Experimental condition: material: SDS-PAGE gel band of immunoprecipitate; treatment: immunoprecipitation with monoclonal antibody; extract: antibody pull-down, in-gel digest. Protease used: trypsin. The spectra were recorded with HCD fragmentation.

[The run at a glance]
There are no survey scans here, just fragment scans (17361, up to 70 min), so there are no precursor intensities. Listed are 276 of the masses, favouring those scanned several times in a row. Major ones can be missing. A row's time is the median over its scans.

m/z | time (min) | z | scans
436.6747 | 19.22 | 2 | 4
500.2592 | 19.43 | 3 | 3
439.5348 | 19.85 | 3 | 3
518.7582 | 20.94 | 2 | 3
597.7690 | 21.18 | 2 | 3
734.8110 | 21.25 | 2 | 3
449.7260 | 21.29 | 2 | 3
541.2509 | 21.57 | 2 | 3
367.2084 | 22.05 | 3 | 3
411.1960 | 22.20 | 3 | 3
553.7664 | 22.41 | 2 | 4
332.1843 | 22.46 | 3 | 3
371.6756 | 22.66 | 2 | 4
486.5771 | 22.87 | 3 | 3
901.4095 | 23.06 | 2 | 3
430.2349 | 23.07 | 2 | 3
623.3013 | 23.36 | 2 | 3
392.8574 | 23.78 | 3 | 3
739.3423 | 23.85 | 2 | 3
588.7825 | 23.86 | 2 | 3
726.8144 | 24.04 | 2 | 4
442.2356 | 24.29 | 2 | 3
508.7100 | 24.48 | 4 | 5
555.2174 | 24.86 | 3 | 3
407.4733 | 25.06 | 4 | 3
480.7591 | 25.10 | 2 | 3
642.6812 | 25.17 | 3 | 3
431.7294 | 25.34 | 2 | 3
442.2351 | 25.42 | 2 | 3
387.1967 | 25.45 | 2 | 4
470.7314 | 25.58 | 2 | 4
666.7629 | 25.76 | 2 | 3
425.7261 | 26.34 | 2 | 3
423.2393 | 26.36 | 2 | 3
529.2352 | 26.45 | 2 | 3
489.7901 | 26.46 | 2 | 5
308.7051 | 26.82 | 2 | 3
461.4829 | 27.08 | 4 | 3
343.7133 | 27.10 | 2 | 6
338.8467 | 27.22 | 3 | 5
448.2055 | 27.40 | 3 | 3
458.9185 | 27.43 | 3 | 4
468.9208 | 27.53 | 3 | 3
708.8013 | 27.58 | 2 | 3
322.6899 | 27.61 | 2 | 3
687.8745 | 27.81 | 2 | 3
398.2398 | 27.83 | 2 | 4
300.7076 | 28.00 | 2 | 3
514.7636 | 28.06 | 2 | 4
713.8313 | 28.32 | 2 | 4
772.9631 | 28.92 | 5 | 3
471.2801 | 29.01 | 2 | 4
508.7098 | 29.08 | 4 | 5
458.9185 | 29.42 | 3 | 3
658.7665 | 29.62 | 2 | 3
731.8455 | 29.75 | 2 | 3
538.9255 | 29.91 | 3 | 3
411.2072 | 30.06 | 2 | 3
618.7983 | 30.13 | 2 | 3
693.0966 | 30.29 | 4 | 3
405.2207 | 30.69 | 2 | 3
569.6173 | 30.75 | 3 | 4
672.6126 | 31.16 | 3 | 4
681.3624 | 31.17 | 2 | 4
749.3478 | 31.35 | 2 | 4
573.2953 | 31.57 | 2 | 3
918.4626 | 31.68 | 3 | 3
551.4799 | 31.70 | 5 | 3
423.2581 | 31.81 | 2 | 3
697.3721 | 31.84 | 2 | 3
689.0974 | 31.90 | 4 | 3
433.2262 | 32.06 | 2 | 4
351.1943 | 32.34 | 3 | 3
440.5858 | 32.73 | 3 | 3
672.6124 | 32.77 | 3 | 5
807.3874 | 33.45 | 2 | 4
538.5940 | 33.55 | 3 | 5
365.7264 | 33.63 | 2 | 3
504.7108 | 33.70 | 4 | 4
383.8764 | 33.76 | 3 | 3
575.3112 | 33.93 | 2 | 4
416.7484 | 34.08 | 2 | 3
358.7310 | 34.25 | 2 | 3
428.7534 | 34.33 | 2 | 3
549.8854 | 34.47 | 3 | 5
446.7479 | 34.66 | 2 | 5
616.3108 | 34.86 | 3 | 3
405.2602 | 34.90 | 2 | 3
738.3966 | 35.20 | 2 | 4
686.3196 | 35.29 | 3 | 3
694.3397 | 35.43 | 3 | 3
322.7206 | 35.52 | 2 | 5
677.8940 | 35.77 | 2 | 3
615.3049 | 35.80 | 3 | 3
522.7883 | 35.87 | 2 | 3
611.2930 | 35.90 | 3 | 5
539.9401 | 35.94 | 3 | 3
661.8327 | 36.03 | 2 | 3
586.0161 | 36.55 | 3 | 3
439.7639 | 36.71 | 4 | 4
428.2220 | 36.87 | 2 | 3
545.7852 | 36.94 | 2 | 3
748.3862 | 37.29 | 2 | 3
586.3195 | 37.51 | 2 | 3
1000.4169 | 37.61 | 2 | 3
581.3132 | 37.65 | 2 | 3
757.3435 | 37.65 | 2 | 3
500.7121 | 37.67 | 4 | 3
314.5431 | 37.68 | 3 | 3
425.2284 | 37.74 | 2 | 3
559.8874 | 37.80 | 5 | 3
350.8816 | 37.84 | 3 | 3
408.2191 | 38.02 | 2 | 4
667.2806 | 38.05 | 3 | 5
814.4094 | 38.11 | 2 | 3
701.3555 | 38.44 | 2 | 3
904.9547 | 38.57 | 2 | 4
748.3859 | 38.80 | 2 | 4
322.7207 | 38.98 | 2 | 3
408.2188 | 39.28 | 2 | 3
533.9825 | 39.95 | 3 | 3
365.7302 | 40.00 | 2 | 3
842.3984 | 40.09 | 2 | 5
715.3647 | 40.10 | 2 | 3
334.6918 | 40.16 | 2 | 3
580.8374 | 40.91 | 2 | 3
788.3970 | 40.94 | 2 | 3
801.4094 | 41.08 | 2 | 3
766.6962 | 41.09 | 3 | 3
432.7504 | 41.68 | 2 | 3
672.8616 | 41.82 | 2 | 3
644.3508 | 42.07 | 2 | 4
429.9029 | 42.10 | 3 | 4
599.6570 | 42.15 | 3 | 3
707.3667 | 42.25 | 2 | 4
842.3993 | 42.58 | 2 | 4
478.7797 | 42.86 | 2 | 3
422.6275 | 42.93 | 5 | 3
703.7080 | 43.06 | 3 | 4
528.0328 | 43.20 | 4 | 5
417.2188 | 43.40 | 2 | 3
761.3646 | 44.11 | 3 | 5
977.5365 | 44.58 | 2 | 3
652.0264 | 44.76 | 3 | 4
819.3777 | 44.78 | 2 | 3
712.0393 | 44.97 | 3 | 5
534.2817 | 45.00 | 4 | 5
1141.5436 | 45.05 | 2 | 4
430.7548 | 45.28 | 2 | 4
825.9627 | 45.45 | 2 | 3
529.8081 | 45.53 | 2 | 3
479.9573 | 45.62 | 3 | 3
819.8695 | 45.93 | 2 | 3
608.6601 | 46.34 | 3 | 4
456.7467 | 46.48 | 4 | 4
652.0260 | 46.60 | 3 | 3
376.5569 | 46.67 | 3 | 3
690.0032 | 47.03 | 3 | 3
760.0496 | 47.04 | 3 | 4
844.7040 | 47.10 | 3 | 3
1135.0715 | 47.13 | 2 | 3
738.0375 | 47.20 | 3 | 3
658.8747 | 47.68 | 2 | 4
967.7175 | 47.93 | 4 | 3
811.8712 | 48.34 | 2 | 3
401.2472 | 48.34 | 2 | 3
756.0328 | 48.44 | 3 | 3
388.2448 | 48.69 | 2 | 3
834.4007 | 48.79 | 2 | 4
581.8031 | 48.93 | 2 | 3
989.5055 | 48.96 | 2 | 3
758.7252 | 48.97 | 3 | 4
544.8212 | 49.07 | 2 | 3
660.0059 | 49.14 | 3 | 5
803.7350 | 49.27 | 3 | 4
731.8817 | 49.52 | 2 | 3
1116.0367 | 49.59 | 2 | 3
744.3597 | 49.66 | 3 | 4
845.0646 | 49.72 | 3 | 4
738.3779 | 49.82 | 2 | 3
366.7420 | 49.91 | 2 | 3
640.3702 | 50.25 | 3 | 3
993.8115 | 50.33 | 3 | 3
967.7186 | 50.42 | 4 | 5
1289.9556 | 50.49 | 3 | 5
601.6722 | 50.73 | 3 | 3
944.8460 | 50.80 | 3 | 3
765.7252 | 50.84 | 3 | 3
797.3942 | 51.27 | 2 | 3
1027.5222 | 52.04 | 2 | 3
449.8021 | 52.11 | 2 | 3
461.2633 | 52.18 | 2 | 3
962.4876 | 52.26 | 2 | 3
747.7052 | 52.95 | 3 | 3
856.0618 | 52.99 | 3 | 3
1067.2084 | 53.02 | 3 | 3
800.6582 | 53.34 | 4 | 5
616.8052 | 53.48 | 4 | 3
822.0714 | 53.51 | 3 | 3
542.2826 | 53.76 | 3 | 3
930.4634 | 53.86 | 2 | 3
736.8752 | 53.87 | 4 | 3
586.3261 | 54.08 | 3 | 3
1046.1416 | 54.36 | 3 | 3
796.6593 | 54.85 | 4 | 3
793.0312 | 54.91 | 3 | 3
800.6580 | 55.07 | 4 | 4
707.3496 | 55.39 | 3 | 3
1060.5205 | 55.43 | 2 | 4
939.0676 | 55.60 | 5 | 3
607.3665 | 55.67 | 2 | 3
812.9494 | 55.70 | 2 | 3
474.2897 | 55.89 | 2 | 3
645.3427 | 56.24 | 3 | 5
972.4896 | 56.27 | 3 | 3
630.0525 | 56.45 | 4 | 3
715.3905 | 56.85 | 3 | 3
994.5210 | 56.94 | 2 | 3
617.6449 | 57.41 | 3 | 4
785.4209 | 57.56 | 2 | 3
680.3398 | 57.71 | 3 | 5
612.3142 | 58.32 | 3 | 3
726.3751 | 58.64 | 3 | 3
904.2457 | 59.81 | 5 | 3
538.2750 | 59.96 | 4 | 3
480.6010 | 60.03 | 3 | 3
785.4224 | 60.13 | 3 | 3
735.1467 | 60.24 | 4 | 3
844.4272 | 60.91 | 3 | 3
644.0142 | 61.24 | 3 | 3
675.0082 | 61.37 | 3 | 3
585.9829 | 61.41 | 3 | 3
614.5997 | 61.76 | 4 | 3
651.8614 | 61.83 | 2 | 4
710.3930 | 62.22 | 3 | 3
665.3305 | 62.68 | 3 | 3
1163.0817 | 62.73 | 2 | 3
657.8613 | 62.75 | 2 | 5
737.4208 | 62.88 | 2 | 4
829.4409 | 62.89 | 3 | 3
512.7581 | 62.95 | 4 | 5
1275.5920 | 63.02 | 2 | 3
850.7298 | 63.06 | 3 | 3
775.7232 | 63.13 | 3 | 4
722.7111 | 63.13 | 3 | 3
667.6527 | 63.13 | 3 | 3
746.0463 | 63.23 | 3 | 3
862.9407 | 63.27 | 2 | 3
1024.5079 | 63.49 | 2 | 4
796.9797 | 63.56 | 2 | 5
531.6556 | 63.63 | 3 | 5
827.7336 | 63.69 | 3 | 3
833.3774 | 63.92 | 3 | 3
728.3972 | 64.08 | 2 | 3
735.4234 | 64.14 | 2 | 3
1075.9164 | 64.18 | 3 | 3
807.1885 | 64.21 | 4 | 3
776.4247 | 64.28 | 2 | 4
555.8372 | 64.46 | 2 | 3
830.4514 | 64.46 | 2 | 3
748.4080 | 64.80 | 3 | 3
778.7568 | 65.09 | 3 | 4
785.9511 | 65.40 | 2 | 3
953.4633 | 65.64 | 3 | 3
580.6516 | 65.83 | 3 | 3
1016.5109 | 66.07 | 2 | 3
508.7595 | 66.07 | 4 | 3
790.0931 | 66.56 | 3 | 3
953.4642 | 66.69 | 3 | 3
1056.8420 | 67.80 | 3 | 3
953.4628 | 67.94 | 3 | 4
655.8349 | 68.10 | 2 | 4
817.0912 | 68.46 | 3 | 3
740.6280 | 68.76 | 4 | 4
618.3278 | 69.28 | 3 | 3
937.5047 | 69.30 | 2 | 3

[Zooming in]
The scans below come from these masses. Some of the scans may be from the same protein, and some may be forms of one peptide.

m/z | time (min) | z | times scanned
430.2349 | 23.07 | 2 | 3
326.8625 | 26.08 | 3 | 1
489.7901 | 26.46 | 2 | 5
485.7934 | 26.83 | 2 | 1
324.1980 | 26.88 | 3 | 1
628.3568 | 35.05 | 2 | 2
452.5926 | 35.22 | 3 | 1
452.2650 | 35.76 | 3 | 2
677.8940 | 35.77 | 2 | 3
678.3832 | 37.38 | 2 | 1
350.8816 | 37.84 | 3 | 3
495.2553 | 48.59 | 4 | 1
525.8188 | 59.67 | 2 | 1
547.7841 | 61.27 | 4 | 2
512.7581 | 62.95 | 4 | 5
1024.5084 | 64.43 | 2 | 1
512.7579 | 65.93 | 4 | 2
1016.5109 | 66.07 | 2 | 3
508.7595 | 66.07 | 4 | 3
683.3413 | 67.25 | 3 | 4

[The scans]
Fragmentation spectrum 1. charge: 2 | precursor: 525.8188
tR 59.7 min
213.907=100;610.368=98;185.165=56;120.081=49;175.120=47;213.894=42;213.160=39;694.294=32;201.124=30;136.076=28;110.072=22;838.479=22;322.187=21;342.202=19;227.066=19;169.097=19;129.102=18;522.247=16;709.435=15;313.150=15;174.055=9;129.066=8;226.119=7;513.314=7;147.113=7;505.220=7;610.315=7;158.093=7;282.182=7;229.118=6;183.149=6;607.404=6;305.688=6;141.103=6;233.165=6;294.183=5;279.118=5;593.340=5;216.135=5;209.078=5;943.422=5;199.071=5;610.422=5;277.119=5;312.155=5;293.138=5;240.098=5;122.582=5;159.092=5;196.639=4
Candidate: LVEVPAAPVR, 99%
Protein: Ribosomal oxygenase 1 (RIOX1, Q9H6W3, Homo sapiens)
Matched peaks: {"y_1+": 175.120, "y_5+": 513.314, "y_6+": 610.368, "y_6++": 305.688, "y_7+": 709.435, "y_8+": 838.479, "b_2+": 213.160, "b_3+": 342.202, "y_1-NH3+": 158.093, "y_6-NH3+": 593.340, "a_2+": 185.165}

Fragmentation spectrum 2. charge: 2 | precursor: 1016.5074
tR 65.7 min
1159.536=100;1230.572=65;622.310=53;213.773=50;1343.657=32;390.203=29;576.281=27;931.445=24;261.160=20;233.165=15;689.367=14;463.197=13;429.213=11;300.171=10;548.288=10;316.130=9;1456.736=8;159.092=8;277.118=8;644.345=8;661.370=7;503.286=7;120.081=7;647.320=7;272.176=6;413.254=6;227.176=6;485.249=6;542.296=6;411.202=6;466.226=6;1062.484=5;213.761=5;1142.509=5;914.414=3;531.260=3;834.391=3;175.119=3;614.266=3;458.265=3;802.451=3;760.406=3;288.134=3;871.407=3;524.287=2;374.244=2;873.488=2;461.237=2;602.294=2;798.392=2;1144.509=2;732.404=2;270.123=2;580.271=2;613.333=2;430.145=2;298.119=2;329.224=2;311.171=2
Candidate: LFEWLIAPMPPDHFYR, 99%
Protein: Ribosomal oxygenase 1 (RIOX1, Q9H6W3, Homo sapiens)
Matched peaks: {"y_1+": 175.119, "y_3+": 485.249, "y_4+": 622.310, "y_6+": 834.391, "y_7+": 931.445, "y_8+": 1062.484, "y_9+": 1159.536, "y_9++": 580.271, "y_10+": 1230.572, "y_11+": 1343.657, "y_12+": 1456.736, "b_2+": 261.160, "b_3+": 390.203, "b_4+": 576.281, "b_5+": 689.367, "b_6+": 802.451, "b_7+": 873.488, "y_7-NH3+": 914.414, "y_9-NH3+": 1142.509, "a_2+": 233.165, "a_4+": 548.288, "a_5+": 661.370, "internal LI": 227.176, "internal WL-CO": 272.176, "internal FE": 277.118, "internal EW-CO": 288.134, "internal EW-H2O": 298.119, "internal WL": 300.171, "internal EW": 316.130, "internal EWL-H2O": 411.202, "internal WLI": 413.254, "internal EWL": 429.213, "internal FEW": 463.197, "internal EWLI": 542.296, "Imm-F": 120.081, "Imm-W": 159.092}

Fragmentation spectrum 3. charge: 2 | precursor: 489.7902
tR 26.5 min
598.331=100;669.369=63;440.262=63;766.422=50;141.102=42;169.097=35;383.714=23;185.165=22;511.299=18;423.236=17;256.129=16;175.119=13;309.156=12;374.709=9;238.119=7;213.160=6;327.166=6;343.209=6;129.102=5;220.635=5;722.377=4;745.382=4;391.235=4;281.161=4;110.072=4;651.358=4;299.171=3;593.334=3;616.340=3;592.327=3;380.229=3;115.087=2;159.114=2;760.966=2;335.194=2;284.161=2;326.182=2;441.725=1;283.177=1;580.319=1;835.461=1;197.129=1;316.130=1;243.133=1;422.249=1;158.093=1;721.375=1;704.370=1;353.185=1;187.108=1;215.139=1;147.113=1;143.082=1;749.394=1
Candidate: LVPASAPPAR, 99%
Protein: Ribosomal oxygenase 1 (RIOX1, Q9H6W3, Homo sapiens)
Matched peaks: {"y_1+": 175.119, "y_3+": 343.209, "y_4+": 440.262, "y_5+": 511.299, "y_6+": 598.331, "y_7+": 669.369, "y_8+": 766.422, "y_8++": 383.714, "b_2+": 213.160, "y_1-NH3+": 158.093, "y_3-NH3+": 326.182, "y_4-H2O+": 422.249, "y_4-NH3+": 423.236, "y_6-H2O+": 580.319, "y_7-H2O+": 651.358, "y_8-NH3+": 749.394, "y_8-H2O++": 374.709, "a_2+": 185.165, "internal PA-CO": 141.102, "internal PA": 169.097, "internal VP": 197.129, "internal PAS-H2O": 238.119, "internal PAS": 256.129, "internal PASA": 327.166, "internal SAPP": 353.185}

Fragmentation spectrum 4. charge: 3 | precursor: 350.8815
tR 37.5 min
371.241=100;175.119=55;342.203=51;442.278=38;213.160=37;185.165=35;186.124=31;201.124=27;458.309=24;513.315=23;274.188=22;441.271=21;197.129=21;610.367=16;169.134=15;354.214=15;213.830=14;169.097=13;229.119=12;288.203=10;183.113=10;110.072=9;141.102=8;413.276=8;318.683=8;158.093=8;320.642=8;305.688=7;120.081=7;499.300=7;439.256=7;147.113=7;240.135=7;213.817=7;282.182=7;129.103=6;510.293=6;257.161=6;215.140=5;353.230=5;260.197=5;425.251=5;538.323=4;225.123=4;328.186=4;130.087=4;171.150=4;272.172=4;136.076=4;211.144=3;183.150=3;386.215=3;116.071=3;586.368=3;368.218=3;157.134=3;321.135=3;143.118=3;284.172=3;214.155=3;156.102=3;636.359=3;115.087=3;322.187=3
Same neutral mass as scan 1, in a different charge state, but 22 min earlier. Recurring here: that scan's b_2+, b_3+, y_1+, y_5+, y_6+ and y_6++.
Candidate: LVEVPAAPVR, 99%
Protein: Ribosomal oxygenase 1 (RIOX1, Q9H6W3, Homo sapiens)
Matched peaks: {"y_1+": 175.119, "y_2+": 274.188, "y_3+": 371.241, "y_3++": 186.124, "y_4+": 442.278, "y_5+": 513.315, "y_5++": 257.161, "y_6+": 610.367, "y_6++": 305.688, "b_2+": 213.160, "b_3+": 342.203, "b_4+": 441.271, "b_5+": 538.323, "y_1-NH3+": 158.093, "y_3-H2O+": 353.230, "y_3-NH3+": 354.214, "y_4-NH3+": 425.251, "a_2+": 185.165, "a_4+": 413.276, "internal PA-CO": 141.102, "internal PA": 169.097, "internal VP-CO": 169.134, "internal VP": 197.129, "internal VE-CO": 201.124, "internal VE": 229.119, "internal PAA": 240.135, "internal VEV": 328.186}

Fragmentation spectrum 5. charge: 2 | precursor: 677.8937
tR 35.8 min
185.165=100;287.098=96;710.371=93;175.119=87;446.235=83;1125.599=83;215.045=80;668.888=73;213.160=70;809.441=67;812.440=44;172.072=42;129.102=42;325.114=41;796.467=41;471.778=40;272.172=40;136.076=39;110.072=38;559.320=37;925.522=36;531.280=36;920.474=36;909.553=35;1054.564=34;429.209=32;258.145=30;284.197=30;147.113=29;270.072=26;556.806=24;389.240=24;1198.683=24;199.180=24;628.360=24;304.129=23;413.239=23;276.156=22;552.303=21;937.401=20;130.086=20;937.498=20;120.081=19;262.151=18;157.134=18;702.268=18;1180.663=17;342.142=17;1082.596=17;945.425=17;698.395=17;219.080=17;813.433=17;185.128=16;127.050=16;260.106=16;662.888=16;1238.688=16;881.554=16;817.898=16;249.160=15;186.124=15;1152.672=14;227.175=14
Candidate: VLAELNRIPSSR, 99%
Protein: Ribosomal oxygenase 1 (RIOX1, Q9H6W3, Homo sapiens)
Matched peaks: {"y_1+": 175.119, "y_2+": 262.151, "y_4+": 446.235, "y_5+": 559.320, "y_8++": 471.778, "y_11++": 628.360, "b_2+": 213.160, "b_3+": 284.197, "b_4+": 413.239, "b_7+": 796.467, "b_8+": 909.553, "b_11+": 1180.663, "y_4-NH3+": 429.209, "y_6-NH3+": 698.395, "y_7-NH3+": 812.440, "y_8-NH3+": 925.522, "y_9-NH3+": 1054.564, "y_10-NH3+": 1125.599, "y_11-NH3+": 1238.688, "a_2+": 185.165, "a_8+": 881.554, "a_11+": 1152.672, "parent-H2O++": 668.888, "internal LA-CO": 157.134, "internal LA": 185.128}
Another precursor seems to contribute: GNDMQVGTYIEK, 2+, precursor 677.82. Ions: y_1+ 147.113, b_2+ 172.072, y_2+ 276.156, b_3+ 287.098, y_3+ 389.240, y_4+ 552.303, y_6+ 710.371, y_7+ 809.441, y_8+ 937.498

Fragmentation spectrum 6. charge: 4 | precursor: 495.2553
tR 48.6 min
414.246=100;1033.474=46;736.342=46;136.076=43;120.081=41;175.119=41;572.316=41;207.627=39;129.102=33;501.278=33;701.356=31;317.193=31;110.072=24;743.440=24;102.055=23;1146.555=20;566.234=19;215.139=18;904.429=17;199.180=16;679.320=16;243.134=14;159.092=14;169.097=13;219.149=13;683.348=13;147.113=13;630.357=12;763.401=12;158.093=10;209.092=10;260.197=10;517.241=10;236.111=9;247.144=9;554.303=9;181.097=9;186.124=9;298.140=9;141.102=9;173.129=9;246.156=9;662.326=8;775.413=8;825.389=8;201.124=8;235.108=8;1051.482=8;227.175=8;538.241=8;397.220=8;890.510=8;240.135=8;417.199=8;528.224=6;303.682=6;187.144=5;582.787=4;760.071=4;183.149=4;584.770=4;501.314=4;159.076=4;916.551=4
Candidate: EPYGHLGPAELLEASPAAR, 99%
Protein: Ribosomal oxygenase 1 (RIOX1, Q9H6W3, Homo sapiens)
Matched peaks: {"y_1+": 175.119, "y_2+": 246.156, "y_3+": 317.193, "y_4+": 414.246, "y_4++": 207.627, "y_5+": 501.278, "y_6+": 572.316, "y_7+": 701.356, "b_10+": 1051.482, "b_11++": 582.787, "y_1-NH3+": 158.093, "y_4-NH3+": 397.220, "y_6-H2O+": 554.303, "y_7-H2O+": 683.348, "b_2-H2O+": 209.092, "b_5-H2O+": 566.234, "b_6-H2O+": 679.320, "b_7-H2O+": 736.342, "b_8-H2O++": 417.199, "b_9-H2O+": 904.429, "b_10-H2O+": 1033.474, "b_10-H2O++": 517.241, "b_11-H2O+": 1146.555, "a_1+": 102.055, "internal PA-CO": 141.102, "internal AS": 159.076, "internal PA": 169.097, "internal LL-CO": 199.180, "internal EL-CO": 215.139, "internal LL": 227.175, "internal PAA": 240.135, "internal EL": 243.134, "internal PAE": 298.140, "Imm-H": 110.072, "Imm-Y": 136.076}

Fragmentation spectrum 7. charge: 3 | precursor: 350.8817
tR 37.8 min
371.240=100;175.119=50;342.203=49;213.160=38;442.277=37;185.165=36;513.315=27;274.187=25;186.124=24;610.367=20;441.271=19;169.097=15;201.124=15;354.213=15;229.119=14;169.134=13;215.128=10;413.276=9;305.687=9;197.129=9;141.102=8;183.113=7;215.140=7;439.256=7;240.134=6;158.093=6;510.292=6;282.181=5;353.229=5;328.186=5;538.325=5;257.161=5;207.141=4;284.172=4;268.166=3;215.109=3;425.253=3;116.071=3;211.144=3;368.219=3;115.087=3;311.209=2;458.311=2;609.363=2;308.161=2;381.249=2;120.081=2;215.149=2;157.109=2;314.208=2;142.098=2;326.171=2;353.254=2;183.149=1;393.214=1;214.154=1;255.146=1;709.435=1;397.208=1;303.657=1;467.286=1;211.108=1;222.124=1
The same neutral mass as scan 1, in a different charge state, but 22 min earlier. Shared peaks include scan 1's b_2+, b_3+, y_1+, y_5+, y_6+, y_6++ and y_7+.
Candidate: LVEVPAAPVR, 99%
Protein: Ribosomal oxygenase 1 (RIOX1, Q9H6W3, Homo sapiens)
Matched peaks: {"y_1+": 175.119, "y_2+": 274.187, "y_3+": 371.240, "y_3++": 186.124, "y_4+": 442.277, "y_5+": 513.315, "y_5++": 257.161, "y_6+": 610.367, "y_6++": 305.687, "y_7+": 709.435, "b_2+": 213.160, "b_3+": 342.203, "b_4+": 441.271, "b_5+": 538.325, "b_6+": 609.363, "y_1-H2O+": 157.109, "y_1-NH3+": 158.093, "y_3-H2O+": 353.229, "y_3-NH3+": 354.213, "y_4-NH3+": 425.253, "a_2+": 185.165, "a_3+": 314.208, "a_4+": 413.276, "internal PA-CO": 141.102, "internal PA": 169.097, "internal VP-CO": 169.134, "internal VP": 197.129, "internal VE-CO": 201.124, "internal VE-H2O": 211.108, "internal VE": 229.119, "internal PAA": 240.134, "internal VPA": 268.166, "internal EVP-H2O": 308.161, "internal EVP": 326.171, "internal VEV": 328.186, "internal EVPA": 397.208}

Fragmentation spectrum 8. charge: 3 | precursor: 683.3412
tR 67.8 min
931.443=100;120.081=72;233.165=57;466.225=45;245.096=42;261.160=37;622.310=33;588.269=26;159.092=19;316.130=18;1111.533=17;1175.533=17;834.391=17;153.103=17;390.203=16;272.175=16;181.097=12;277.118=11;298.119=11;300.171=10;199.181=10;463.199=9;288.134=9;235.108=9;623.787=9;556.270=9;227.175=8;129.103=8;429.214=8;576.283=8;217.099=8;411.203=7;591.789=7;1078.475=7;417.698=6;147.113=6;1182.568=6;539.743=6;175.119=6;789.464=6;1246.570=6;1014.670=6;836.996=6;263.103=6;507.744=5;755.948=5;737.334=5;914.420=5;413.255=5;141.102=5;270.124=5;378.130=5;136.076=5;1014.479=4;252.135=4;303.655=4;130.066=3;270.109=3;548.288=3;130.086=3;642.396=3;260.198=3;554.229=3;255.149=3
Relative to scan 2, this peptide measures about 16.00 Da heavier. The peaks in common include scan 2's b_2+, b_3+, b_4+, y_1+, y_4+, y_6+ and y_7+. Moved by the same mass, divided by the ion's charge: that scan's y_8+ to 1078.475, y_9+ to 1175.533, y_9++ to 588.269, y_10+ to 1246.570.
Candidate: LFEWLIAPM[Oxidation]PPDHFYR, 99%
Protein: Ribosomal oxygenase 1 (RIOX1, Q9H6W3, Homo sapiens)
Matched peaks: {"y_1+": 175.119, "y_4+": 622.310, "y_5+": 737.334, "y_6+": 834.391, "y_6++": 417.698, "y_7+": 931.443, "y_7++": 466.225, "y_8+": 1078.475, "y_8++": 539.743, "y_9+": 1175.533, "y_9++": 588.269, "y_10+": 1246.570, "y_10++": 623.787, "b_2+": 261.160, "b_3+": 390.203, "b_4+": 576.283, "y_7-NH3+": 914.420, "y_8-CH4SO+": 1014.479, "y_8-CH4SO++": 507.744, "y_9-CH4SO+": 1111.533, "y_9-CH4SO++": 556.270, "y_10-CH4SO+": 1182.568, "y_10-CH4SO++": 591.789, "a_2+": 233.165, "a_4+": 548.288, "internal LI-CO": 199.181, "internal PM[Oxidation]-CO": 217.099, "internal LI": 227.175, "internal PM[Oxidation]": 245.096, "internal WL-CO": 272.175, "internal FE": 277.118, "internal EW-CO": 288.134, "internal EW-H2O": 298.119, "internal WL": 300.171, "internal EW": 316.130, "internal EWL-H2O": 411.203, "internal WLI": 413.255, "internal EWL": 429.214, "internal FEW": 463.199, "internal PM[Oxidation]PPD": 554.229, "Imm-F": 120.081, "Imm-Y": 136.076, "Imm-W": 159.092}

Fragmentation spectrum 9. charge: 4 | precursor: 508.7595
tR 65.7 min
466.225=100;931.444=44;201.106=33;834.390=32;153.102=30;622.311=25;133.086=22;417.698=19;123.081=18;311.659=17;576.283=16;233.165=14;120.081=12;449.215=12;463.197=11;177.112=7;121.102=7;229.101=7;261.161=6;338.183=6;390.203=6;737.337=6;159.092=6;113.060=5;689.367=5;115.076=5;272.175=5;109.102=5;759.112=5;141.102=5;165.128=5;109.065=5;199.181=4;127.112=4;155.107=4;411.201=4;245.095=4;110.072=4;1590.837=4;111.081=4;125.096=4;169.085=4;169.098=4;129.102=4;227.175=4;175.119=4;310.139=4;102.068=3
Same neutral mass as scan 2, in a different charge state and at about the same time. The peaks in common include scan 2's b_2+, b_3+, b_4+, b_5+, y_1+, y_4+, y_6+ and y_7+.
Candidate: LFEWLIAPMPPDHFYR, 99%
Protein: Ribosomal oxygenase 1 (RIOX1, Q9H6W3, Homo sapiens)
Matched peaks: {"y_1+": 175.119, "y_2+": 338.183, "y_4+": 622.311, "y_4++": 311.659, "y_5+": 737.337, "y_6+": 834.390, "y_6++": 417.698, "y_7+": 931.444, "y_7++": 466.225, "b_2+": 261.161, "b_3+": 390.203, "b_4+": 576.283, "b_5+": 689.367, "a_2+": 233.165, "internal AP-CO": 141.102, "internal AP": 169.098, "internal LI-CO": 199.181, "internal PM-CO": 201.106, "internal LI": 227.175, "internal PM": 229.101, "internal PPD": 310.139, "internal FEW": 463.197, "Imm-H": 110.072, "Imm-F": 120.081, "Imm-W": 159.092}

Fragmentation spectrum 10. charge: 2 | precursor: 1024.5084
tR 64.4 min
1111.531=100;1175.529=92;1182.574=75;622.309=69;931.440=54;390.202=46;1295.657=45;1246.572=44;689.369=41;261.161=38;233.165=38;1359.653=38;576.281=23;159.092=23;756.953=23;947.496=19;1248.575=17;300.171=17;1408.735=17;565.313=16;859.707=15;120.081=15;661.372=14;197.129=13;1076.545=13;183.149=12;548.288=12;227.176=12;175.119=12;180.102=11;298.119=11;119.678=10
Same neutral mass as scan 8, in a different charge state, but 3 min earlier. The peaks in common include scan 8's b_2+, b_3+, b_4+, y_1+, y_4+, y_7+, y_9+ and y_10+.
Candidate: LFEWLIAPM[Oxidation]PPDHFYR, 99%
Protein: Ribosomal oxygenase 1 (RIOX1, Q9H6W3, Homo sapiens)
Matched peaks: {"y_1+": 175.119, "y_4+": 622.309, "y_7+": 931.440, "y_9+": 1175.529, "y_10+": 1246.572, "y_11+": 1359.653, "b_2+": 261.161, "b_3+": 390.202, "b_4+": 576.281, "b_5+": 689.369, "y_9-CH4SO+": 1111.531, "y_10-CH4SO+": 1182.574, "y_11-CH4SO+": 1295.657, "y_12-CH4SO+": 1408.735, "a_2+": 233.165, "a_4+": 548.288, "a_5+": 661.372, "internal LI": 227.176, "internal WL": 300.171, "Imm-F": 120.081, "Imm-W": 159.092}

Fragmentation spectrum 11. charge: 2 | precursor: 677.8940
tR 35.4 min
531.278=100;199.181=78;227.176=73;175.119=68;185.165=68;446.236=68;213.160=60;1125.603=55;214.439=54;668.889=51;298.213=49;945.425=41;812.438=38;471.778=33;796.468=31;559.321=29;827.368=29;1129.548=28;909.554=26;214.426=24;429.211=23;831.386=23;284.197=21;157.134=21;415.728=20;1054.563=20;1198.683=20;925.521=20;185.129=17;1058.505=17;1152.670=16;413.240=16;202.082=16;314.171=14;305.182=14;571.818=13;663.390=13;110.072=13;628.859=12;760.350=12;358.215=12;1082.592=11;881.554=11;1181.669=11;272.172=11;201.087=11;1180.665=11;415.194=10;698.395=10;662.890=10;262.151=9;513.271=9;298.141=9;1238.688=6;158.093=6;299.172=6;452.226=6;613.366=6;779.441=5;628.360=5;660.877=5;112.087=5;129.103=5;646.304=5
Same precursor as scan 5 and at about the same time. Recurring here: scan 5's b_8+, b_11+, y_1+, y_2+, y_4+, y_5+, y_8++ and y_11++.
Candidate: VLAELNRIPSSR, 99%
Protein: Ribosomal oxygenase 1 (RIOX1, Q9H6W3, Homo sapiens)
Matched peaks: {"y_1+": 175.119, "y_2+": 262.151, "y_4+": 446.236, "y_5+": 559.321, "y_6++": 358.215, "y_8++": 471.778, "y_10++": 571.818, "y_11++": 628.360, "b_2+": 213.160, "b_3+": 284.197, "b_4+": 413.240, "b_7+": 796.468, "b_8+": 909.554, "b_11+": 1180.665, "y_1-NH3+": 158.093, "y_4-NH3+": 429.211, "y_6-NH3+": 698.395, "y_7-NH3+": 812.438, "y_8-NH3+": 925.521, "y_9-NH3+": 1054.563, "y_10-NH3+": 1125.603, "y_11-NH3+": 1238.688, "b_7-NH3+": 779.441, "a_2+": 185.165, "a_8+": 881.554, "a_11+": 1152.670, "parent-H2O++": 668.889, "internal LA-CO": 157.134, "internal LA": 185.129, "internal AE": 201.087, "internal LAE": 314.171, "Imm-R-NH3": 112.087, "b_11+ iso1": 1181.669}
Another precursor seems to contribute: LIAINANDPEASK, 2+, precursor 678.36. Ions: b_2+ 227.176, b_3+ 298.213, y_3+ 305.182, y_5+ 531.278, y_6+ 646.304, y_7+ 760.350, y_8+ 831.386, y_9+ 945.425, y_10+ 1058.505, y_11+ 1129.548

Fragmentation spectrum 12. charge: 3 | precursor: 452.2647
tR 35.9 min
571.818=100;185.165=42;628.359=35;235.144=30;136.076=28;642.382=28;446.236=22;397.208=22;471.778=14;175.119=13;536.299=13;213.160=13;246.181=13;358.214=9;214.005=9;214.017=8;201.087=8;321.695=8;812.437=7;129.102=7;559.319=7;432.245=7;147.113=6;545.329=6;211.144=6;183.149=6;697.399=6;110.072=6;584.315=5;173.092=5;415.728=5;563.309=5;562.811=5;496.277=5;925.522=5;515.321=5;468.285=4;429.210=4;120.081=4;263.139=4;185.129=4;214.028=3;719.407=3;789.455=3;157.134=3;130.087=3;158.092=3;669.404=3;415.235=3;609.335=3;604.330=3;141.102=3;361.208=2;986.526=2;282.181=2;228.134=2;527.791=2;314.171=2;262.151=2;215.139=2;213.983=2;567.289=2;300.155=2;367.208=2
The same neutral mass as scan 5, in a different charge state and at about the same time. Shared peaks include that scan's b_2+, y_1+, y_2+, y_4+, y_5+, y_8++ and y_11++.
Candidate: VLAELNRIPSSR, 99%
Protein: Ribosomal oxygenase 1 (RIOX1, Q9H6W3, Homo sapiens)
Matched peaks: {"y_1+": 175.119, "y_2+": 262.151, "y_4+": 446.236, "y_5+": 559.319, "y_6++": 358.214, "y_7++": 415.235, "y_8++": 471.778, "y_9++": 536.299, "y_10++": 571.818, "y_11++": 628.359, "b_2+": 213.160, "y_1-NH3+": 158.092, "y_4-NH3+": 429.210, "y_7-NH3+": 812.437, "y_8-NH3+": 925.522, "y_9-NH3++": 527.791, "y_10-H2O++": 562.811, "y_10-NH3++": 563.309, "a_2+": 185.165, "internal LA-CO": 157.134, "internal AE-CO": 173.092, "internal IP-CO": 183.149, "internal LA": 185.129, "internal AE": 201.087, "internal IP": 211.144, "internal LN": 228.134, "internal LAE": 314.171}
Another precursor seems to contribute: YVPLADVK, 2+, precursor 452.76. Ions: y_1+ 147.113, y_2+ 246.181, b_2+ 263.139, y_3+ 361.208, y_4+ 432.245, y_5+ 545.329, y_6+ 642.382

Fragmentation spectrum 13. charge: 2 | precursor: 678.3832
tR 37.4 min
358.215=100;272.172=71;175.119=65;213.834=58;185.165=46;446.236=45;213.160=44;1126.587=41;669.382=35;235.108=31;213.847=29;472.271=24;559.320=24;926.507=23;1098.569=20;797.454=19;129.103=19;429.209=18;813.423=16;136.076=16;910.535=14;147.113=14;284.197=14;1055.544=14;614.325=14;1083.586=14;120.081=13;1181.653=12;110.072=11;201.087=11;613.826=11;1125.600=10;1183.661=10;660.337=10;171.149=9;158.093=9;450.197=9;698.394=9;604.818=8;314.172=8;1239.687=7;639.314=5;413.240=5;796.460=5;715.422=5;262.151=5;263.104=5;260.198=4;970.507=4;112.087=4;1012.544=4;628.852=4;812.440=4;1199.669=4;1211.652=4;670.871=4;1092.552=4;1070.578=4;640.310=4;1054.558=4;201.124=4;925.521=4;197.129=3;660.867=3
Against scan 11, this peptide measures about 0.98 Da heavier. Recurring here: scan 11's b_2+, b_3+, b_4+, y_1+, y_2+, y_4+, y_5+ and y_6++. Moved by the same mass, divided by the ion's charge: scan 11's b_7+ to 797.454, b_8+ to 910.535, b_11+ to 1181.653, y_8++ to 472.271, y_11++ to 628.852.
Candidate: VLAELN[Deamidated]RIPSSR, 99%
Protein: Ribosomal oxygenase 1 (RIOX1, Q9H6W3, Homo sapiens)
Matched peaks: {"y_1+": 175.119, "y_2+": 262.151, "y_4+": 446.236, "y_5+": 559.320, "y_6+": 715.422, "y_6++": 358.215, "y_8++": 472.271, "y_11++": 628.852, "b_2+": 213.160, "b_3+": 284.197, "b_4+": 413.240, "b_7+": 797.454, "b_8+": 910.535, "b_11+": 1181.653, "y_1-NH3+": 158.093, "y_4-NH3+": 429.209, "y_6-NH3+": 698.394, "y_7-H2O+": 812.440, "y_7-NH3+": 813.423, "y_8-H2O+": 925.521, "y_8-NH3+": 926.507, "y_9-H2O+": 1054.558, "y_9-NH3+": 1055.544, "y_10-H2O+": 1125.600, "y_10-NH3+": 1126.587, "a_2+": 185.165, "parent-H2O++": 669.382, "internal AE": 201.087, "internal LAE": 314.172, "Imm-R-NH3": 112.087}

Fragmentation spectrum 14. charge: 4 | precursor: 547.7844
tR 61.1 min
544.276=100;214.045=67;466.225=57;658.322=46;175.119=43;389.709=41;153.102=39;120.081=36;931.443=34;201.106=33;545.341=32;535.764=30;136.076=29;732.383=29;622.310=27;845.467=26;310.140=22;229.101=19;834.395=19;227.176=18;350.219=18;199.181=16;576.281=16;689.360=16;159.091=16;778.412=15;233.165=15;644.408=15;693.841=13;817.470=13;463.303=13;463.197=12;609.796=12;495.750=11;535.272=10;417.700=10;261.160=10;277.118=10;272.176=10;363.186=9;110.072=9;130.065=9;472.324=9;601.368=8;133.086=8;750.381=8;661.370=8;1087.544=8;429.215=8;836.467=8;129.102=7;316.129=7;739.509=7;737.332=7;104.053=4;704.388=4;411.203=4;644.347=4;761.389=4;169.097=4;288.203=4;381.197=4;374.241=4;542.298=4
Compared with scan 9, this peptide measures about 156.10 Da heavier. Recurring here: that scan's b_2+, b_4+, b_5+ and y_1+. Moved by the same mass, divided by the ion's charge: that scan's y_4+ to 778.412 (y_5+ here), y_4++ to 389.709 (y_5++ here), y_6++ to 495.750 (y_7++ here), y_7+ to 1087.544 (y_8+ here), y_7++ to 544.276 (y_8++ here).
Candidate: LFEWLIAPMPPDHFYRR, 99%
Protein: Ribosomal oxygenase 1 (RIOX1, Q9H6W3, Homo sapiens)
Matched peaks: {"y_1+": 175.119, "y_5+": 778.412, "y_5++": 389.709, "y_7++": 495.750, "y_8+": 1087.544, "y_8++": 544.276, "y_8+++": 363.186, "y_9++": 609.796, "y_10++": 658.322, "y_11++": 693.841, "y_12++": 750.381, "b_2+": 261.160, "b_4+": 576.281, "b_5+": 689.360, "y_5-NH3+": 761.389, "y_5-NH3++": 381.197, "y_8-H2O++": 535.272, "y_8-NH3++": 535.764, "a_2+": 233.165, "a_5+": 661.370, "internal AP": 169.097, "internal LI-CO": 199.181, "internal PM-CO": 201.106, "internal LI": 227.176, "internal PM": 229.101, "internal FE": 277.118, "internal PPD": 310.140, "internal EW": 316.129, "internal EWL-H2O": 411.203, "internal EWL": 429.215, "internal FEW": 463.197, "internal EWLI": 542.298, "Imm-M": 104.053, "Imm-H": 110.072, "Imm-F": 120.081, "Imm-Y": 136.076, "Imm-W": 159.091}
Another precursor seems to contribute: VLHIPEFYVGSILR, 3+, precursor 548.32. Ions: y_2+ 288.203, b_3+ 350.219, b_4+ 463.303, y_5+ 545.341, y_6+ 644.408, b_7+ 836.467

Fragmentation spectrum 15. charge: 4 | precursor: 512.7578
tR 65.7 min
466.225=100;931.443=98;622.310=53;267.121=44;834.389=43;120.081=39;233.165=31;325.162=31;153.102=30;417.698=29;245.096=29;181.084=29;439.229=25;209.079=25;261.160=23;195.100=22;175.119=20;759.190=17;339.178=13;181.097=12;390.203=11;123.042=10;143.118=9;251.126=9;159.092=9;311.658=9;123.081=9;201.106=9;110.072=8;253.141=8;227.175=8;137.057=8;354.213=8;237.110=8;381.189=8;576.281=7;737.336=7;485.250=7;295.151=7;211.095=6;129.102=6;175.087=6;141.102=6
Same neutral mass as scan 10, at another charge. The peaks in common include scan 10's b_2+, b_3+, b_4+, y_1+, y_4+ and y_7+.
Candidate: LFEWLIAPM[Oxidation]PPDHFYR, 99%
Protein: Ribosomal oxygenase 1 (RIOX1, Q9H6W3, Homo sapiens)
Matched peaks: {"y_1+": 175.119, "y_3+": 485.250, "y_4+": 622.310, "y_4++": 311.658, "y_5+": 737.336, "y_6+": 834.389, "y_6++": 417.698, "y_7+": 931.443, "y_7++": 466.225, "b_2+": 261.160, "b_3+": 390.203, "b_4+": 576.281, "a_2+": 233.165, "internal LI": 227.175, "internal PM[Oxidation]": 245.096, "Imm-H": 110.072, "Imm-F": 120.081, "Imm-W": 159.092}

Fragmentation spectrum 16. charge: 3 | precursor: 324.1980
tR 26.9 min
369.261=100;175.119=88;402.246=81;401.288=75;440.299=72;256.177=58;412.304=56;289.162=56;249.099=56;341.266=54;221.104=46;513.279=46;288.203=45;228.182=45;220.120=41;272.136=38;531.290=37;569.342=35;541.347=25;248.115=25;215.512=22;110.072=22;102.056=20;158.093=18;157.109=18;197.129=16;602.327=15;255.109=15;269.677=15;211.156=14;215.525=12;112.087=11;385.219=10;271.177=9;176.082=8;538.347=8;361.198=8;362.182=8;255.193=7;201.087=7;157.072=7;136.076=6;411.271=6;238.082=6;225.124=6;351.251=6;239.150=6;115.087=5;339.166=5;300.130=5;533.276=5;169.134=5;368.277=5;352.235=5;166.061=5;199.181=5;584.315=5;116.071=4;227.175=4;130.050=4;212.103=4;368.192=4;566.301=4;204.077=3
Candidate: RVLAELNR, 99%
Protein: Ribosomal oxygenase 1 (RIOX1, Q9H6W3, Homo sapiens)
Matched peaks: {"y_1+": 175.119, "y_2+": 289.162, "y_3+": 402.246, "y_4+": 531.290, "y_5+": 602.327, "b_2+": 256.177, "b_3+": 369.261, "b_4+": 440.299, "b_5+": 569.342, "y_1-H2O+": 157.109, "y_1-NH3+": 158.093, "y_2-NH3+": 272.136, "y_3-NH3+": 385.219, "y_4-H2O+": 513.279, "y_5-H2O+": 584.315, "b_2-NH3+": 239.150, "b_3-H2O+": 351.251, "b_3-NH3+": 352.235, "a_2+": 228.182, "a_3+": 341.266, "a_4+": 412.304, "a_5+": 541.347, "internal AE": 201.087, "Imm-E": 102.056, "Imm-R-NH3": 112.087}

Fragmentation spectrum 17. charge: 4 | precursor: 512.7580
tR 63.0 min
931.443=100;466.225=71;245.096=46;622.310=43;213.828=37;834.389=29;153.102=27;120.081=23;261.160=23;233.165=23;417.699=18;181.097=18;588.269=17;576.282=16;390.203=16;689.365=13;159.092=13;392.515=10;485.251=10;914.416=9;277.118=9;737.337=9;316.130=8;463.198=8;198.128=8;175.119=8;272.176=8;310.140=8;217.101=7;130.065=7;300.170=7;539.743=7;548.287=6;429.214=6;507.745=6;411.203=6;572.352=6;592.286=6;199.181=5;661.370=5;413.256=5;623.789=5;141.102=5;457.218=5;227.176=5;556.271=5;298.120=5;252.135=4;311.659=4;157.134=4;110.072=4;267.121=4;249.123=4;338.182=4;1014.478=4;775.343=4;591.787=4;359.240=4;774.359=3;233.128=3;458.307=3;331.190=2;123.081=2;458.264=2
Same neutral mass as scan 10, in a different charge state. The peaks in common include that scan's b_2+, b_3+, b_4+, b_5+, y_1+, y_4+ and y_7+.
Candidate: LFEWLIAPM[Oxidation]PPDHFYR, 99%
Protein: Ribosomal oxygenase 1 (RIOX1, Q9H6W3, Homo sapiens)
Matched peaks: {"y_1+": 175.119, "y_2+": 338.182, "y_3+": 485.251, "y_4+": 622.310, "y_4++": 311.659, "y_5+": 737.337, "y_6+": 834.389, "y_6++": 417.699, "y_7+": 931.443, "y_7++": 466.225, "y_8++": 539.743, "y_9++": 588.269, "y_9+++": 392.515, "y_10++": 623.789, "b_2+": 261.160, "b_3+": 390.203, "b_4+": 576.282, "b_5+": 689.365, "y_7-NH3+": 914.416, "y_7-H2O++": 457.218, "y_8-CH4SO+": 1014.478, "y_8-CH4SO++": 507.745, "y_9-CH4SO++": 556.271, "y_10-CH4SO++": 591.787, "a_2+": 233.165, "a_4+": 548.287, "a_5+": 661.370, "internal LI-CO": 199.181, "internal PM[Oxidation]-CO": 217.101, "internal LI": 227.176, "internal PM[Oxidation]": 245.096, "internal FE-CO": 249.123, "internal WL-CO": 272.176, "internal FE": 277.118, "internal EW-H2O": 298.120, "internal WL": 300.170, "internal PPD": 310.140, "internal EW": 316.130, "internal EWL-H2O": 411.203, "internal WLI": 413.256, "internal EWL": 429.214, "internal FEW": 463.198, "Imm-H": 110.072, "Imm-F": 120.081, "Imm-W": 159.092}

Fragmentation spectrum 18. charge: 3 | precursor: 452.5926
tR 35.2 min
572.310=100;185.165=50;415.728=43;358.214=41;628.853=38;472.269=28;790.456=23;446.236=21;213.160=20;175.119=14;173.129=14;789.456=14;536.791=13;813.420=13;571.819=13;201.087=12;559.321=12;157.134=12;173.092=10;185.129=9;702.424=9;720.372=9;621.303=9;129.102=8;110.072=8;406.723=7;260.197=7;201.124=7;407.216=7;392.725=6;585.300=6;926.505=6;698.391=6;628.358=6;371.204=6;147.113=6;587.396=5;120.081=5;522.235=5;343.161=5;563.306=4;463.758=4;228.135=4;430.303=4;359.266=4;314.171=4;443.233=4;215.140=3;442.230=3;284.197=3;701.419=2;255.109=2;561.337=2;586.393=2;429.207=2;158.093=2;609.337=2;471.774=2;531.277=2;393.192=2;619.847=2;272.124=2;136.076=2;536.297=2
Same neutral mass as scan 13, at another charge, but 2 min earlier. The peaks in common include scan 13's b_2+, b_3+, y_1+, y_4+, y_5+, y_6++, y_8++ and y_11++.
Candidate: VLAELN[Deamidated]RIPSSR, 99%
Protein: Ribosomal oxygenase 1 (RIOX1, Q9H6W3, Homo sapiens)
Matched peaks: {"y_1+": 175.119, "y_4+": 446.236, "y_5+": 559.321, "y_6++": 358.214, "y_7++": 415.728, "y_8++": 472.269, "y_9++": 536.791, "y_10++": 572.310, "y_11++": 628.853, "b_2+": 213.160, "b_3+": 284.197, "y_1-NH3+": 158.093, "y_4-NH3+": 429.207, "y_6-NH3+": 698.391, "y_7-NH3+": 813.420, "y_7-H2O++": 406.723, "y_7-NH3++": 407.216, "y_8-NH3+": 926.505, "y_8-NH3++": 463.758, "y_10-H2O++": 563.306, "y_11-H2O++": 619.847, "a_2+": 185.165, "internal LA-CO": 157.134, "internal AE-CO": 173.092, "internal LA": 185.129, "internal AE": 201.087, "internal PSS": 272.124, "internal LAE": 314.171}

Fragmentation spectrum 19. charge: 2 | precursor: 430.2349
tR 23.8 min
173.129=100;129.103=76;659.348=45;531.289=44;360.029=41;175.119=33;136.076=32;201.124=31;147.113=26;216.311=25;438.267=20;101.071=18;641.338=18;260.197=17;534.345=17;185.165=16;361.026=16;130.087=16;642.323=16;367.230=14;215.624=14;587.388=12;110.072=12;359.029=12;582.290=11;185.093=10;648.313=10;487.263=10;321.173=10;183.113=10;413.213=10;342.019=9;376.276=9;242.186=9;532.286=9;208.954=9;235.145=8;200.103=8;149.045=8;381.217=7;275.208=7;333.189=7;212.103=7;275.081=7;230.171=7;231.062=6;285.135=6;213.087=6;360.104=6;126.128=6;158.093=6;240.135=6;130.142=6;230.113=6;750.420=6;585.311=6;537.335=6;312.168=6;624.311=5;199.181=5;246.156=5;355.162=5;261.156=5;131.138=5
Candidate: SLQTPSAR, 99%
Protein: Ribosomal oxygenase 1 (RIOX1, Q9H6W3, Homo sapiens)
Matched peaks: {"y_1+": 175.119, "y_2+": 246.156, "y_3+": 333.189, "y_4++": 215.624, "y_5+": 531.289, "y_6+": 659.348, "b_2+": 201.124, "y_1-NH3+": 158.093, "y_4-NH3+": 413.213, "y_6-H2O+": 641.338, "y_6-NH3+": 642.323, "y_6-H2O++": 321.173, "b_2-H2O+": 183.113, "a_2+": 173.129, "Imm-Q": 101.071}

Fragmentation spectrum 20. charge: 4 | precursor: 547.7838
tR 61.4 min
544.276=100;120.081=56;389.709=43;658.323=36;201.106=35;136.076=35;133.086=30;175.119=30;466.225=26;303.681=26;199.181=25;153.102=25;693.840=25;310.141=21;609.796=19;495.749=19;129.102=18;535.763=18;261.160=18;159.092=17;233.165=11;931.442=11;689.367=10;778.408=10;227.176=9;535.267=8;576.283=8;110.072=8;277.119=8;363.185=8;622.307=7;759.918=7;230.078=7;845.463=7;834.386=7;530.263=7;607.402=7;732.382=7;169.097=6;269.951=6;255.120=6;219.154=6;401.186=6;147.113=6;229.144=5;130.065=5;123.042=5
The same precursor as scan 14 and at about the same time. The peaks in common include scan 14's y_5+, y_5++, y_7++, y_8++, y_8+++, y_9++, y_10++ and y_11++.
Candidate: LFEWLIAPMPPDHFYRR, 99%
Protein: Ribosomal oxygenase 1 (RIOX1, Q9H6W3, Homo sapiens)
Matched peaks: {"y_1+": 175.119, "y_5+": 778.408, "y_5++": 389.709, "y_7++": 495.749, "y_8++": 544.276, "y_8+++": 363.185, "y_9++": 609.796, "y_10++": 658.323, "y_11++": 693.840, "b_2+": 261.160, "b_4+": 576.283, "b_5+": 689.367, "y_8-H2O++": 535.267, "y_8-NH3++": 535.763, "a_2+": 233.165, "internal AP": 169.097, "internal LI-CO": 199.181, "internal LI": 227.176, "internal FE": 277.119, "internal PPD": 310.141, "Imm-H": 110.072, "Imm-F": 120.081, "Imm-Y": 136.076, "Imm-W": 159.092}

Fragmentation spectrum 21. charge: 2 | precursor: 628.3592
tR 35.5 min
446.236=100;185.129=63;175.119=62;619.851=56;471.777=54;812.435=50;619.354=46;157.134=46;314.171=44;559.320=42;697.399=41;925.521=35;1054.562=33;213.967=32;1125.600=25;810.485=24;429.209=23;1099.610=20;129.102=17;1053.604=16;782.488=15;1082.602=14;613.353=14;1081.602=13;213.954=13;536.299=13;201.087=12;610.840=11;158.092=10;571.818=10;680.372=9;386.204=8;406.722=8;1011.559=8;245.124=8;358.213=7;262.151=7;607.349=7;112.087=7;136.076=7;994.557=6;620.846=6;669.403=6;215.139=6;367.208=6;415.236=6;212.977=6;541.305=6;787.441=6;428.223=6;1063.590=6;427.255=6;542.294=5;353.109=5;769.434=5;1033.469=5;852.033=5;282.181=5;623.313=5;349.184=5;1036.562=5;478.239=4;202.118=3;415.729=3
Relative to scan 12, the neutral mass is about 99.07 Da lighter. Recurring here: that scan's y_2+, y_4+, y_5+, y_6++, y_7++, y_8++, y_9++ and y_10++.
Candidate: LAELNRIPSSR, 99%
Protein: Ribosomal oxygenase 1 (RIOX1, Q9H6W3, Homo sapiens)
Matched peaks: {"y_1+": 175.119, "y_2+": 262.151, "y_3+": 349.184, "y_4+": 446.236, "y_5+": 559.320, "y_6++": 358.213, "y_7++": 415.236, "y_8++": 471.777, "y_9++": 536.299, "y_10++": 571.818, "b_2+": 185.129, "b_3+": 314.171, "b_4+": 427.255, "b_6+": 697.399, "b_7+": 810.485, "b_10+": 1081.602, "y_1-NH3+": 158.092, "y_2-NH3+": 245.124, "y_4-H2O+": 428.223, "y_4-NH3+": 429.209, "y_5-NH3+": 542.294, "y_7-NH3+": 812.435, "y_7-NH3++": 406.722, "y_8-NH3+": 925.521, "y_9-NH3+": 1054.562, "y_10-NH3+": 1125.600, "b_6-NH3+": 680.372, "b_10-H2O+": 1063.590, "a_2+": 157.134, "a_6+": 669.403, "a_7+": 782.488, "a_10+": 1053.604, "parent-H2O++": 619.354, "parent-NH3++": 619.851, "internal AE": 201.087, "Imm-R-NH3": 112.087, "b_10+ iso1": 1082.602}

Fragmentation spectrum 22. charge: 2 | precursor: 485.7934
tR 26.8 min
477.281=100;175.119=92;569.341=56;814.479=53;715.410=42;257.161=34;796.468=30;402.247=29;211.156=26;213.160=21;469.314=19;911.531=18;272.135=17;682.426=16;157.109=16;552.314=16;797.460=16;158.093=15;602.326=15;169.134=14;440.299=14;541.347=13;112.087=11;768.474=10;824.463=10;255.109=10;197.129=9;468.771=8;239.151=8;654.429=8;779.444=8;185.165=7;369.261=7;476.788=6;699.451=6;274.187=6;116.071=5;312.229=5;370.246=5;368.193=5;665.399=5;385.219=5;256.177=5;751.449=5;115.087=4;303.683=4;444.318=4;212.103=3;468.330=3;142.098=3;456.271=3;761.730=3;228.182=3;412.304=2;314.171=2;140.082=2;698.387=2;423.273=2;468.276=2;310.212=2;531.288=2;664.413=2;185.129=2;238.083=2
Same neutral mass as scan 16, in a different charge state and at about the same time. Shared peaks include scan 16's b_2+, b_3+, b_4+, b_5+, y_1+, y_3+, y_4+ and y_5+.
Candidate: RVLAELNR, 99%
Protein: Ribosomal oxygenase 1 (RIOX1, Q9H6W3, Homo sapiens)
Matched peaks: {"y_1+": 175.119, "y_3+": 402.247, "y_4+": 531.288, "y_5+": 602.326, "y_6+": 715.410, "y_7+": 814.479, "b_2+": 256.177, "b_3+": 369.261, "b_4+": 440.299, "b_5+": 569.341, "b_6+": 682.426, "b_7+": 796.468, "y_1-H2O+": 157.109, "y_1-NH3+": 158.093, "y_2-NH3+": 272.135, "y_3-NH3+": 385.219, "y_6-NH3+": 698.387, "y_7-NH3+": 797.460, "b_2-NH3+": 239.151, "b_4-NH3+": 423.273, "b_5-NH3+": 552.314, "b_6-H2O+": 664.413, "b_6-NH3+": 665.399, "b_7-NH3+": 779.444, "a_2+": 228.182, "a_4+": 412.304, "a_5+": 541.347, "a_6+": 654.429, "a_7+": 768.474, "parent-H2O++": 476.788, "parent-NH3++": 477.281, "internal LA": 185.129, "internal VL-CO": 185.165, "internal VL": 213.160, "internal LAE": 314.171, "Imm-R-NH3": 112.087}

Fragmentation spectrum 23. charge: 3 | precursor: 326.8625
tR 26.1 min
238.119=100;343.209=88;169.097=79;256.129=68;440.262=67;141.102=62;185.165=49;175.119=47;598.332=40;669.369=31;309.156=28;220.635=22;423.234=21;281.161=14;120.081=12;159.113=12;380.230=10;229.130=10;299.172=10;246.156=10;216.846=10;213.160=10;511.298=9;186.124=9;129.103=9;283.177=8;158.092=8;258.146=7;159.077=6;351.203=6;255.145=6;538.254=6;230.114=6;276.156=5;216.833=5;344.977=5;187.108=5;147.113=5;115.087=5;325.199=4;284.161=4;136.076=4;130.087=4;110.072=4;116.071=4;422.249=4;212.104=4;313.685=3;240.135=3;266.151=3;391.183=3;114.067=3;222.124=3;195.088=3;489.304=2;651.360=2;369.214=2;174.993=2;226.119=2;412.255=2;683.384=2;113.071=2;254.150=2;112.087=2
Same neutral mass as scan 3, in a different charge state and at about the same time. The peaks in common include scan 3's b_2+, y_1+, y_3+, y_4+, y_5+, y_6+ and y_7+.
Candidate: LVPASAPPAR, 99%
Protein: Ribosomal oxygenase 1 (RIOX1, Q9H6W3, Homo sapiens)
Matched peaks: {"y_1+": 175.119, "y_2+": 246.156, "y_3+": 343.209, "y_4+": 440.262, "y_4++": 220.635, "y_5+": 511.298, "y_6+": 598.332, "y_7+": 669.369, "b_2+": 213.160, "y_1-NH3+": 158.092, "y_2-NH3+": 229.130, "y_3-H2O+": 325.199, "y_4-H2O+": 422.249, "y_4-NH3+": 423.234, "y_7-H2O+": 651.360, "a_2+": 185.165, "internal PA-CO": 141.102, "internal AS": 159.077, "internal PA": 169.097, "internal ASA-H2O": 212.104, "internal ASA": 230.114, "internal PAS-H2O": 238.119, "internal PAS": 256.129, "internal APP": 266.151, "Imm-R-NH3": 112.087}

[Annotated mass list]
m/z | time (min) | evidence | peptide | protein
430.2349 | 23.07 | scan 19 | SLQTPSAR | RIOX1
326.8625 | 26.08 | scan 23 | LVPASAPPAR | RIOX1
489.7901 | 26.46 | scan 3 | LVPASAPPAR | RIOX1
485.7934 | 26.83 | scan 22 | RVLAELNR | RIOX1
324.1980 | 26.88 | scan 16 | RVLAELNR | RIOX1
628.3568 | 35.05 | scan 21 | LAELNRIPSSR | RIOX1
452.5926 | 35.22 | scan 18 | VLAELN[Deamidated]RIPSSR | RIOX1
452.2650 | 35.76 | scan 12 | VLAELNRIPSSR | RIOX1
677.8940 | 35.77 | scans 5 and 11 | VLAELNRIPSSR | RIOX1
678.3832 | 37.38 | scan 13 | VLAELN[Deamidated]RIPSSR | RIOX1
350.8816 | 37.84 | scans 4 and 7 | LVEVPAAPVR | RIOX1
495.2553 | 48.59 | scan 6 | EPYGHLGPAELLEASPAAR | RIOX1
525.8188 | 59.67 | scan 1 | LVEVPAAPVR | RIOX1
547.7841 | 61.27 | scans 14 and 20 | LFEWLIAPMPPDHFYRR | RIOX1
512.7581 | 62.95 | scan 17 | LFEWLIAPM[Oxidation]PPDHFYR | RIOX1
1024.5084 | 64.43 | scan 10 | LFEWLIAPM[Oxidation]PPDHFYR | RIOX1
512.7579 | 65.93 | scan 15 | LFEWLIAPM[Oxidation]PPDHFYR | RIOX1
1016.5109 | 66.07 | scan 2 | LFEWLIAPMPPDHFYR | RIOX1
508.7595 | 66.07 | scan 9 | LFEWLIAPMPPDHFYR | RIOX1
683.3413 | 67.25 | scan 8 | LFEWLIAPM[Oxidation]PPDHFYR | RIOX1

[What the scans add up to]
- Scans 1, 2, 3, 4, 5, 6, 7, 8, 9, 10, 11, 12, 13, 14, 15, 16, 17, 18, 19, 20, 21, 22 and 23: 9 peptides of Ribosomal oxygenase 1 (RIOX1, Q9H6W3, Homo sapiens). These scans cover residues 95-141, 187-199 and 205-221 of its 641 residues.